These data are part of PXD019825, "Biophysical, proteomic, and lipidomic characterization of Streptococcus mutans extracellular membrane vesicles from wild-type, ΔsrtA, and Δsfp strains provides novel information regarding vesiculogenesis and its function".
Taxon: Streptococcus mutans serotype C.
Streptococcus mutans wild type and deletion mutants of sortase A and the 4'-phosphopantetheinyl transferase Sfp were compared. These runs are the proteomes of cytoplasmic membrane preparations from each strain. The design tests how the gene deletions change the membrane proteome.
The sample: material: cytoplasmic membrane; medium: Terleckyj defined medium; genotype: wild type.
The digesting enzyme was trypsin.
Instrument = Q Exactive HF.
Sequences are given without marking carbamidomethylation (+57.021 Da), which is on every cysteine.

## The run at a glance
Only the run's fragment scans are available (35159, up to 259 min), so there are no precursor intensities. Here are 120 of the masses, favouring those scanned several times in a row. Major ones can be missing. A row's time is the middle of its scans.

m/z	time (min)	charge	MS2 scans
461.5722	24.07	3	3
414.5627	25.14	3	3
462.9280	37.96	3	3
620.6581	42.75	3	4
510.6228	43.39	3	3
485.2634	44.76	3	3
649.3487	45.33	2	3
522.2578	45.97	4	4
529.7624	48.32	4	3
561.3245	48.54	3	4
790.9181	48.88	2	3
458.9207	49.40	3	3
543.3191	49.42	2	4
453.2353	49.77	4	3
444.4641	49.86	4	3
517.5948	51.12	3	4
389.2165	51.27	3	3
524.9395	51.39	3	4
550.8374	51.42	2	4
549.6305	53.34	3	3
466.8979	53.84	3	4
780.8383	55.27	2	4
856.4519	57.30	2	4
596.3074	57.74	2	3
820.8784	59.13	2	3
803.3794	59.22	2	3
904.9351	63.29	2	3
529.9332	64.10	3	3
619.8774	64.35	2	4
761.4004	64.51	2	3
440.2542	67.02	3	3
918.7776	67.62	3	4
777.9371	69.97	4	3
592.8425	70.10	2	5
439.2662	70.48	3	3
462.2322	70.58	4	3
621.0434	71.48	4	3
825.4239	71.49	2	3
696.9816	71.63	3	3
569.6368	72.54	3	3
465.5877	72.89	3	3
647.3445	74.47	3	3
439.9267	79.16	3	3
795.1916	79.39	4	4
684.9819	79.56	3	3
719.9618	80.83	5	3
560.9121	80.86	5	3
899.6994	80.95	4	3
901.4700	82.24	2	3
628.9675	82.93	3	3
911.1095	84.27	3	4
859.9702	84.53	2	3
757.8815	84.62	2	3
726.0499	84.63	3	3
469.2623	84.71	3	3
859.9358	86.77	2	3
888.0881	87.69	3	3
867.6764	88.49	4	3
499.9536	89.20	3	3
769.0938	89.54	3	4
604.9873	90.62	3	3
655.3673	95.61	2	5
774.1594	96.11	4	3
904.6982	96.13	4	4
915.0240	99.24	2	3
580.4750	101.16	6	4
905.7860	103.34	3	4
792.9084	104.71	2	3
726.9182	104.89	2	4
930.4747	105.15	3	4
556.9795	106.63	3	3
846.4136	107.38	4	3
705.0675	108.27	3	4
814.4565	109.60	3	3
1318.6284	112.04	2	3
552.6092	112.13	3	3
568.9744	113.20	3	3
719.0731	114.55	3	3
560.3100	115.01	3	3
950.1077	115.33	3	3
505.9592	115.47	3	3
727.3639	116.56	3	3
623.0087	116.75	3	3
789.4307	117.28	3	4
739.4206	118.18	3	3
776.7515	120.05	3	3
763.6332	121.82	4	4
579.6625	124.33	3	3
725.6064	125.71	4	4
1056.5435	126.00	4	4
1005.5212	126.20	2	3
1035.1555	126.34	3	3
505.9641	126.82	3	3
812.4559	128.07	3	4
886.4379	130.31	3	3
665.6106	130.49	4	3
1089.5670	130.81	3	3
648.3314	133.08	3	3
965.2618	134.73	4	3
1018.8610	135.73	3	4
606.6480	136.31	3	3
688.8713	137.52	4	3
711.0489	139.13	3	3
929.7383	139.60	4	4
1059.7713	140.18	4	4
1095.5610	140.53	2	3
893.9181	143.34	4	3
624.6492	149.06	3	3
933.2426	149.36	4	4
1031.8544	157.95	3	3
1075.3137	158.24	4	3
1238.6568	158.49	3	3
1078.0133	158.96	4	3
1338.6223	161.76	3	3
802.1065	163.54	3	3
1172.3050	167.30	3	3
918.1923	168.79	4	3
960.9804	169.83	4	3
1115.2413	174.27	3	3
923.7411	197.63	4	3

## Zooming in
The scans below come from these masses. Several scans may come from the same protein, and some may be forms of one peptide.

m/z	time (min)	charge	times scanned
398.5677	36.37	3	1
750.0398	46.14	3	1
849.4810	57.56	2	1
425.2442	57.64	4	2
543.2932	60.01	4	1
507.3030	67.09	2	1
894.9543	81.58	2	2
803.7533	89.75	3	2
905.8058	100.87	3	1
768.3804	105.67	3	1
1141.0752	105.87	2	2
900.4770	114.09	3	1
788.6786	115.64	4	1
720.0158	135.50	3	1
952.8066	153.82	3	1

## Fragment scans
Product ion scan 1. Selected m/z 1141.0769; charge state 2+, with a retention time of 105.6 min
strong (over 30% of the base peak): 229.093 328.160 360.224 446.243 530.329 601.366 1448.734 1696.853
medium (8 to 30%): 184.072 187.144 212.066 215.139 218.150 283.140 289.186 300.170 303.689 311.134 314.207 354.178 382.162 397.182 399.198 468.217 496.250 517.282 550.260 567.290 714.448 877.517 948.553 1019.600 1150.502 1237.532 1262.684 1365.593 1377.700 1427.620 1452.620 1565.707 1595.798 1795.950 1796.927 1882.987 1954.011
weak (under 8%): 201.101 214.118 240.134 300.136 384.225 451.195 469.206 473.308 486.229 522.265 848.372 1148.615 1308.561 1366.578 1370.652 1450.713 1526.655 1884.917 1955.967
Possible identities:
1. NNVASVTFADNEAAYLAGIAAAK | near certain
Protein: BMP family protein (lpp, Q4U3W7)
Ion assignments: 229.093: b2, 328.160: b3, 1696.853: y17, 530.329: y6, 1448.734: y15, 360.224: y4, 601.366: y7, 1595.798: y16, 1377.700: y14, 877.517: y9, 218.150: y2, 714.448: y8, 399.198: b4, 948.553: y10, 1019.600: y11, 212.066: b2-NH3, 468.217: b5-H2O, 311.134: b3-NH3, 1262.684: y13, 289.186: y3, 567.290: b6-H2O, 1954.011: y20, 300.170: a3, 201.101: a2, 469.206: b5-NH3, 214.118: internal NV, 486.229: b5, 1148.615: y12, 473.308: y5

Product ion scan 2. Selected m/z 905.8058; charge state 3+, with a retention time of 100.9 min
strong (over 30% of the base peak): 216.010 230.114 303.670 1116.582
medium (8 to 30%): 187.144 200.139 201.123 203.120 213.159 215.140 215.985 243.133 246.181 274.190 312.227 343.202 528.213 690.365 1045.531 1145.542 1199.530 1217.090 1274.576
Possible identities:
1. LGITQIVVTHDM(+15.99)QFAQNISDEIVK | toss-up
Protein: Amino acid ABC transporter ATP-binding protein (IGS65_002405, A0AAX1K3Q5), if the peptide is right
Ion assignments: 1116.582: y10, 690.365: y6, 1045.531: y18^2, 246.181: y2

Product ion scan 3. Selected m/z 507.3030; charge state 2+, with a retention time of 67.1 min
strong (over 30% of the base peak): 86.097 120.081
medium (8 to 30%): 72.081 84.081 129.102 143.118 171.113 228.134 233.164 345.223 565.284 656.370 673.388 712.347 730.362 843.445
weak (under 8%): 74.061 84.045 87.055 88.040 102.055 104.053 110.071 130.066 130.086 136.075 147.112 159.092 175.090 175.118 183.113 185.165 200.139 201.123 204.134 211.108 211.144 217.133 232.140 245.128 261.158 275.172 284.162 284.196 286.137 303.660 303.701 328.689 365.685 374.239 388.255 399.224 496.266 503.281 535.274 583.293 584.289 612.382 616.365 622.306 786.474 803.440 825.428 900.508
Possible identities:
1. INLGLDIAGK | near certain
Protein: Putative 4-diphosphocytidyl-2-C-methyl-D-erythritol kinase (IGS65_008665, A0AAX1K2H1)
Ion assignments: 86.097: Imm-L/I, 143.118: internal LG-CO, 228.134: b2, 171.113: internal LG, 673.388: y7, 129.102: y1-H2O, 84.081: Imm-K-NH3, 200.139: a2, 275.172: y3, 786.474: y8, 204.134: y2, 503.281: y5, 900.508: y9, 147.112: y1, 616.365: y6, 388.255: y4, 211.108: b2-NH3, 399.224: internal LGLD, 130.086: y1-NH3, 284.196: internal LGL, 286.137: internal GLD, 87.055: Imm-N, 88.040: Imm-D

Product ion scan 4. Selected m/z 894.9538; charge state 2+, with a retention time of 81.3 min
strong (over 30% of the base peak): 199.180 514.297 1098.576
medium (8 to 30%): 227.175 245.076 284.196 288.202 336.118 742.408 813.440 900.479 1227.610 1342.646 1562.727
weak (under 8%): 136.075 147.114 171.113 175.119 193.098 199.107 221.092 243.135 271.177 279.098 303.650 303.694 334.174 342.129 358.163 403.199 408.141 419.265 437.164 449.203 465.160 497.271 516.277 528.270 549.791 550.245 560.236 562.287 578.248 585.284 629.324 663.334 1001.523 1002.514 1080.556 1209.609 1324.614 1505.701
Possible identities:
1. IIGYDEPTSALDPELR | near certain
Protein: Amino acid ABC transporter ATP-binding protein (IGS65_002405, A0AAX1K3Q5)
Ion assignments: 514.297: y4, 1098.576: y10, 199.180: a2, 1562.727: y14, 288.202: y2, 1342.646: y12, 227.175: b2, 1227.610: y11, 284.196: b3, 336.118: internal GYD, 900.479: y8, 245.076: internal DE, 742.408: y6, 813.440: y7, 1001.523: y9, 136.075: Imm-Y, 175.119: y1, 449.203: internal IGYD, 193.098: internal GY-CO, 629.324: y5, 465.160: internal GYDE, 585.284: internal PTSALD, 221.092: internal GY, 279.098: internal YD, 1080.556: y10-H2O, 1505.701: y13, 497.271: y4-NH3, 1209.609: y11-H2O, 171.113: internal IG, 549.791: y10^2, 334.174: internal IGY, 199.107: internal PT, 271.177: y2-NH3, 562.287: b5, 342.129: internal DEP, 408.141: internal YDE, 243.135: internal EL

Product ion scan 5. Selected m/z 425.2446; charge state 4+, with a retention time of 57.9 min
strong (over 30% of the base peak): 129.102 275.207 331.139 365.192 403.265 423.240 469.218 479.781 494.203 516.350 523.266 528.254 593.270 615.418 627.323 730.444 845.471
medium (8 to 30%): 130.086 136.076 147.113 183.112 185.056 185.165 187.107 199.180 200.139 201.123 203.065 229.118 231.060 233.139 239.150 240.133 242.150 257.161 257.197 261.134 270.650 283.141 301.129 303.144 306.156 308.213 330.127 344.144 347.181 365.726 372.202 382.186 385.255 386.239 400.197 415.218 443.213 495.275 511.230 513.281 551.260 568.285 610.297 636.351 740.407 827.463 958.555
Possible identities:
1. NIHYVIIDDVIQKK | near certain
Protein: BMP family protein (lpp, Q4U3W7)
Ion assignments: 845.471: y7, 516.350: y4, 423.240: y7^2, 730.444: y6, 479.781: y8^2, 615.418: y5, 275.207: y2, 403.265: y3, 129.102: y1-H2O, 627.323: b5, 365.192: b3, 528.254: b4, 330.127: internal DDV, 136.076: Imm-Y, 385.255: y3-H2O, 386.239: y3-NH3, 229.118: internal ID, 344.144: internal IDD, 242.150: internal IQ, 231.060: internal DD, 365.726: y6^2, 513.281: internal IHYV, 443.213: internal IDDV, 147.113: y1, 301.129: internal HY, 308.213: y5^2, 347.181: b3-H2O, 200.139: a2, 740.407: b6, 201.123: internal ID-CO, 958.555: y8, 257.161: internal QK, 130.086: y1-NH3, 400.197: internal HYV, 511.230: b4-NH3, 610.297: b5-NH3, 203.065: internal DD-CO, 257.197: y2-H2O, 827.463: y7-H2O

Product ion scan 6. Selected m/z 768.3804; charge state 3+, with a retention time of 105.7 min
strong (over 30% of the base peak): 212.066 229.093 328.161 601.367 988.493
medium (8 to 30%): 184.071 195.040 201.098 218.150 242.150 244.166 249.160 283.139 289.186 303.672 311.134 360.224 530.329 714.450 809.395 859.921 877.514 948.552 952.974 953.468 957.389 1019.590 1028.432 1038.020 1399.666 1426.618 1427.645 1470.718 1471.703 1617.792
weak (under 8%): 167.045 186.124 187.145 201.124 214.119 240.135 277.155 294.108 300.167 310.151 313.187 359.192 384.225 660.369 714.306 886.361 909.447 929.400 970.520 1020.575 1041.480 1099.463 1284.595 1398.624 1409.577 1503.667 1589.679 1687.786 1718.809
Against scan 1, the neutral mass is about 21.98 Da heavier. Recurring here: that scan's y3, y4, y6, y7, y8, y9, y10 and y11. Moved by the same mass: scan 1's y15 to 1470.718, y16 to 1617.792.
Possible identities:
1. NNVASVTFADNEAAYLAGIAAAK with a sodium ion in place of a proton (+21.982 Da); the site is not settled | very likely
Protein: BMP family protein (lpp, Q4U3W7)
Ion assignments: 229.093: b2, 328.161: b3, 601.367: y7, 988.493: y20^2, 212.066: b2-NH3, 530.329: y6, 714.450: y8, 877.514: y9, 360.224: y4, 218.150: y2, 953.468: y19^2 M+1, 948.552: y10, 289.186: y3, 859.921: y17^2, 952.974: y19^2, 311.134: b3-NH3, 1019.590: y11, 1426.618: b14, 1470.718: y15, 1617.792: y16, 809.395: y16^2, 1038.020: y21^2, 242.150: internal LAG, 249.160: internal YL-CO, 201.098: a2, 909.447: y18^2, 1398.624: a14, 300.167: a3, 214.119: internal NV, 201.124: y2-NH3, 359.192: internal ASVT, 313.187: internal AGIA, 186.124: internal NV-CO, 310.151: b3-H2O, 1589.679: b15, 277.155: internal YL

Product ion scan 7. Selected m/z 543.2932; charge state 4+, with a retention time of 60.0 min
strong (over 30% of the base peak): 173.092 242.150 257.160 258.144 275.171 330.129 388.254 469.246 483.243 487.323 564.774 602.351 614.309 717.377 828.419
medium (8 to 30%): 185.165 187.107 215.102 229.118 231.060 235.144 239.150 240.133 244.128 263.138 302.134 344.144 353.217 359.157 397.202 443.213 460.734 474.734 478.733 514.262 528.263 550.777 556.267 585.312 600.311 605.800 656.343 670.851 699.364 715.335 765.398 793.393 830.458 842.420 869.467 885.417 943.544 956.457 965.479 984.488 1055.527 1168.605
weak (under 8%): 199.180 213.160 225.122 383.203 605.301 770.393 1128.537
Possible identities:
1. TAADNKNIHYVIIDDVIQK | near certain
Protein: BMP family protein (lpp, Q4U3W7)
Ion assignments: 564.774: b10^2, 483.243: b9^2, 717.377: y6, 388.254: y3, 614.309: b11^2, 173.092: b2, 258.144: y2-NH3, 275.171: y2, 257.160: y2-H2O, 602.351: y5, 330.129: internal DDV, 242.150: internal IQ, 487.323: y4, 828.419: b8, 830.458: y7, 965.479: b9, 670.851: b12^2, 443.213: internal IDDV, 187.107: internal DV-CO, 244.128: b3, 344.144: internal IDD, 231.060: internal DD, 359.157: b4, 605.800: b11-NH3^2, 185.165: internal VI-CO, 943.544: y8, 235.144: internal YV-CO, 263.138: internal YV, 842.420: b15^2, 715.335: b7, 699.364: y6-H2O, 215.102: internal DV, 229.118: internal ID, 474.734: b9-NH3^2, 605.301: b11-H2O^2, 1128.537: b10, 213.160: internal VI

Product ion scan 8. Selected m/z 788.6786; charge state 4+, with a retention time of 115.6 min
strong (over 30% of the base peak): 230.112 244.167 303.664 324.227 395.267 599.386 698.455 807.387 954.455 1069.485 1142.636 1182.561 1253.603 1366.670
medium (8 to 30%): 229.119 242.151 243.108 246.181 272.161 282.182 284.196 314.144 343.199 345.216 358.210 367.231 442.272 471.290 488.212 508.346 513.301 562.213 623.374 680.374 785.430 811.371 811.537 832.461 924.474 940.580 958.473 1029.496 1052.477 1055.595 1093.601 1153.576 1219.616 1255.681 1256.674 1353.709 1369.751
Possible identities:
1. LGITQIVVTHDMQFAQNISDEIVKINPK | very likely
Protein: Amino acid ABC transporter ATP-binding protein (IGS65_002405, A0AAX1K3Q5)
Ion assignments: 1142.636: y10, 244.167: y2, 698.455: y6, 599.386: y5, 343.199: internal ITQ, 284.196: b3, 811.537: y7, 358.210: y3, 1369.751: y12, 471.290: y4, 272.161: internal GIT, 513.301: b5, 940.580: y8, 314.144: internal AQN, 367.231: b4-H2O

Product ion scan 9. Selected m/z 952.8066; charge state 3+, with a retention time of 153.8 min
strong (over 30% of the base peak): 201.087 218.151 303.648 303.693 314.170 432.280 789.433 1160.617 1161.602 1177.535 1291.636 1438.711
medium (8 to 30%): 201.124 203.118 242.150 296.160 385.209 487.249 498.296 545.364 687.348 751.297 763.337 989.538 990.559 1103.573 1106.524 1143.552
Possible identities:
1. EALLANSYEDALQFMGNSLEDITIAK | near certain
Protein: Putative 4-diphosphocytidyl-2-C-methyl-D-erythritol kinase (IGS65_008665, A0AAX1K2H1)
Ion assignments: 1160.617: y11, 1177.535: b11, 1438.711: y13, 1291.636: y12, 314.170: b3, 201.087: b2, 432.280: y4, 789.433: y7, 218.151: y2, 545.364: y5, 989.538: y9, 242.150: internal LQ, 1103.573: y10, 498.296: b5, 296.160: b3-H2O, 201.124: y2-NH3

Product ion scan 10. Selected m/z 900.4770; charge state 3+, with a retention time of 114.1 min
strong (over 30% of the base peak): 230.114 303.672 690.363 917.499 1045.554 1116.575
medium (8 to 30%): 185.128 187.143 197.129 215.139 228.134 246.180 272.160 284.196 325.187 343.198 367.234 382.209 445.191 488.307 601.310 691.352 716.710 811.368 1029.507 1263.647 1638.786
Against scan 8, the neutral mass is about 452.28 Da lighter. Recurring here: scan 8's b3. Shifted by that mass: that scan's y6 to 246.180 (y2 here), y8 to 488.307 (y4 here), y10 to 690.363 (y6 here).
Possible identities:
1. LGITQIVVTHDMQFAQNISDEIVK | very likely
Protein: Amino acid ABC transporter ATP-binding protein (IGS65_002405, A0AAX1K3Q5)
Ion assignments: 690.363: y6, 1116.575: y10, 230.114: internal TQ, 917.499: y8, 1045.554: y9, 215.139: internal IT, 272.160: internal GIT, 1263.647: y11, 187.143: internal IT-CO, 246.180: y2, 367.234: b4-H2O, 488.307: y4, 284.196: b3, 445.191: internal ISDE, 228.134: internal NI, 197.129: internal IT-H2O, 343.198: internal ITQ, 325.187: internal ITQ-H2O

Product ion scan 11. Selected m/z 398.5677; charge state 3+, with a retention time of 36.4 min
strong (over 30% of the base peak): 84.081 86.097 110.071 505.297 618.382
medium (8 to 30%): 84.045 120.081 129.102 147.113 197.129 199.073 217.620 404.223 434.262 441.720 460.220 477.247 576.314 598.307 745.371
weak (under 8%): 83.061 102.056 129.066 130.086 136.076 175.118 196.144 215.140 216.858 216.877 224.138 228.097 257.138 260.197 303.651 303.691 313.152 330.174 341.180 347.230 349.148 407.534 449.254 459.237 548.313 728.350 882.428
Possible identities:
1. KSNFVLASSLK | near certain
Protein: BMP family protein (lpp, Q4U3W7)
Ion assignments: 86.097: Imm-L/I, 505.297: y5, 618.382: y6, 84.081: Imm-K-NH3, 477.247: b4, 434.262: y4, 120.081: Imm-F, 460.220: b4-NH3, 129.102: y1-H2O, 147.113: y1, 576.314: b5, 130.086: y1-NH3, 330.174: b3, 347.230: y3, 260.197: y2, 459.237: b4-H2O, 313.152: b3-NH3, 349.148: internal SNF, 449.254: a4

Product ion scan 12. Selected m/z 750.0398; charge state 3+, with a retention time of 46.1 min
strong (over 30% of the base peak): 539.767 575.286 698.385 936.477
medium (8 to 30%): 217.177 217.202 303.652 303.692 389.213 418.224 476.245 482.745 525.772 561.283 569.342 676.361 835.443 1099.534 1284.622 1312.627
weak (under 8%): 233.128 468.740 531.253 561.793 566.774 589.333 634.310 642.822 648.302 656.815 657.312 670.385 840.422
Possible identities:
1. RLGLEEHENAYPYSLSGGQK | near certain
Protein: Amino acid ABC transporter ATP-binding protein (IGS65_002405, A0AAX1K3Q5)
Ion assignments: 936.477: y9, 539.767: b9^2, 575.286: b10^2, 698.385: b6, 476.245: y5, 482.745: b8^2, 1099.534: y10, 418.224: b7^2, 1312.627: b11, 569.342: b5, 389.213: y4, 676.361: y7, 835.443: b7, 1284.622: y12, 670.385: a6, 468.740: y9^2, 642.822: y12^2, 657.312: b11^2 M+1, 531.253: b9-NH3^2, 648.302: b11-NH3^2, 656.815: b11^2, 589.333: y6, 566.774: b10-NH3^2

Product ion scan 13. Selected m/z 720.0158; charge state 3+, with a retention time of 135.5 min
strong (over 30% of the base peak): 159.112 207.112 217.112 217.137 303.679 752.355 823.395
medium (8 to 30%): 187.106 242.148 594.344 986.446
Possible identities:
1. SVDSSIQIQVDYAGSFGDAAK | toss-up
Protein: BMP family protein (lpp, Q4U3W7), if the peptide is right
Ion assignments: 752.355: y8, 159.112: a2, 823.395: y9, 986.446: y10, 242.148: internal IQ, 187.106: b2

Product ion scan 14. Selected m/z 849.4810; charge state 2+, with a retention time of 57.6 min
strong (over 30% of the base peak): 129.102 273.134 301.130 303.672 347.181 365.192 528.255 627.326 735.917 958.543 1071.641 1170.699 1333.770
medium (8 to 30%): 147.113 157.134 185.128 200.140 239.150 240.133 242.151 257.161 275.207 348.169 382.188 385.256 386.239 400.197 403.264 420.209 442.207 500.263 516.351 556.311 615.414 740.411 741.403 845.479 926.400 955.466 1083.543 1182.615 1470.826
Same neutral mass as scan 5, in a different charge state and at about the same time. Recurring here: scan 5's b6, y1, y2, y3, y4, y5, y7 and y8.
Possible identities:
1. NIHYVIIDDVIQKK | near certain
Protein: BMP family protein (lpp, Q4U3W7)
Ion assignments: 365.192: b3, 1170.699: y10, 1333.770: y11, 347.181: b3-H2O, 627.326: b5, 1071.641: y9, 528.255: b4, 129.102: y1-H2O, 273.134: internal HY-CO, 958.543: y8, 301.130: internal HY, 735.917: y12^2, 275.207: y2, 740.411: b6, 403.264: y3, 400.197: internal HYV, 200.140: a2, 1182.615: b10, 516.351: y4, 385.256: y3-H2O, 1470.826: y12, 1083.543: b9, 386.239: y3-NH3, 845.479: y7, 500.263: a4, 615.414: y5, 348.169: b3-NH3, 257.161: internal QK, 242.151: internal IQ, 147.113: y1

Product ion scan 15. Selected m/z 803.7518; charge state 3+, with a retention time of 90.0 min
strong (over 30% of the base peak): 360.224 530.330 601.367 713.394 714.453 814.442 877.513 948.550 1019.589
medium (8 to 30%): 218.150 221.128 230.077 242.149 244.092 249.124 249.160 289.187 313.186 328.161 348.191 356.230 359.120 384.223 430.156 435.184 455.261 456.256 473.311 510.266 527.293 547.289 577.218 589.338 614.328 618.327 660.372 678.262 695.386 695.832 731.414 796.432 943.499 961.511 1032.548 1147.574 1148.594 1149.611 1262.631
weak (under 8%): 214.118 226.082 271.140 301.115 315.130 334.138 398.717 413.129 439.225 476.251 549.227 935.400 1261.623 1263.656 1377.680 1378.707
Against scan 1, the neutral mass is about 128.09 Da heavier. The peaks in common include that scan's y4, y5, y6, y7, y8, y9, y10 and y11. Shifted by that mass: that scan's b3 to 456.256 (b4 here), b4 to 527.293 (b5 here), b5 to 614.328 (b6 here).
Possible identities:
1. KNNVASVTFADNEAAYLAGIAAAK | near certain
Protein: BMP family protein (lpp, Q4U3W7)
Ion assignments: 601.367: y7, 948.550: y10, 877.513: y9, 530.330: y6, 714.453: y8, 1019.589: y11, 360.224: y4, 713.394: b7, 814.442: b8, 1147.574: b11, 289.187: y3, 527.293: b5, 695.832: b13^2, 796.432: b8-H2O, 961.511: b9, 218.150: y2, 456.256: b4, 244.092: internal NE, 1032.548: b10, 313.186: internal AGIA, 221.128: internal TF-CO, 242.149: internal LAG, 614.328: b6, 249.124: internal TF, 430.156: internal ADNE, 230.077: internal DN, 473.311: y5, 328.161: internal NNV, 359.120: internal DNE, 695.386: b7-H2O, 510.266: b5-NH3, 348.191: b7-H2O^2, 943.499: b9-H2O, 398.717: b8-H2O^2, 334.138: internal FAD, 439.225: b4-NH3, 301.115: internal ADN, 226.082: internal NE-H2O, 315.130: internal NEA, 214.118: internal NV, 1261.623: b12

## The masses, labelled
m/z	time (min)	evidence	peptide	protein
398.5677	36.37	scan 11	KSNFVLASSLK	lpp
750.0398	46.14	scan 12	RLGLEEHENAYPYSLSGGQK	Amino acid ABC transporter ATP-binding protein (A0AAX1K3Q5)
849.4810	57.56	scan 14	NIHYVIIDDVIQKK	lpp
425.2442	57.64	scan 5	NIHYVIIDDVIQKK	lpp
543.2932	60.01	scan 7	TAADNKNIHYVIIDDVIQK	lpp
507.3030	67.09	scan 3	INLGLDIAGK	Putative 4-diphosphocytidyl-2-C-methyl-D-erythritol kinase (A0AAX1K2H1)
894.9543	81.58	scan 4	IIGYDEPTSALDPELR	Amino acid ABC transporter ATP-binding protein (A0AAX1K3Q5)
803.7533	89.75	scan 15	KNNVASVTFADNEAAYLAGIAAAK	lpp
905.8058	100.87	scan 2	LGITQIVVTHDM(+15.99)QFAQNISDEIVK (uncertain)	Amino acid ABC transporter ATP-binding protein (A0AAX1K3Q5), if the peptide is right
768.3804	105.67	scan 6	NNVASVTFADNEAAYLAGIAAAK, carrying a sodium ion in place of a proton (+21.982 Da) at an undetermined site	lpp
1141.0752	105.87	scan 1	NNVASVTFADNEAAYLAGIAAAK	lpp
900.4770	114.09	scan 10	LGITQIVVTHDMQFAQNISDEIVK	Amino acid ABC transporter ATP-binding protein (A0AAX1K3Q5)
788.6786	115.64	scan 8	LGITQIVVTHDMQFAQNISDEIVKINPK	Amino acid ABC transporter ATP-binding protein (A0AAX1K3Q5)
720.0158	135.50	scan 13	SVDSSIQIQVDYAGSFGDAAK (uncertain)	lpp, if the peptide is right
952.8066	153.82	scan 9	EALLANSYEDALQFMGNSLEDITIAK	Putative 4-diphosphocytidyl-2-C-methyl-D-erythritol kinase (A0AAX1K2H1)

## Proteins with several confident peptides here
- Scans 1, 5, 6, 7, 11, 14 and 15: 5 peptides of BMP family protein (lpp, Q4U3W7). These scans cover residues 115-157 and 274-284 of its 349 residues. Scan 13 may belong here too.
- Scans 3 and 9: 2 peptides of Putative 4-diphosphocytidyl-2-C-methyl-D-erythritol kinase (IGS65_008665, A0AAX1K2H1). These scans cover residues 11-20 and 199-224 of its 282 residues.
- Scans 4, 8, 10 and 12: 4 peptides of Amino acid ABC transporter ATP-binding protein (IGS65_002405, A0AAX1K3Q5). These scans cover residues 120-139, 154-169 and 182-209 of its 209 residues. Scan 2 may belong here too.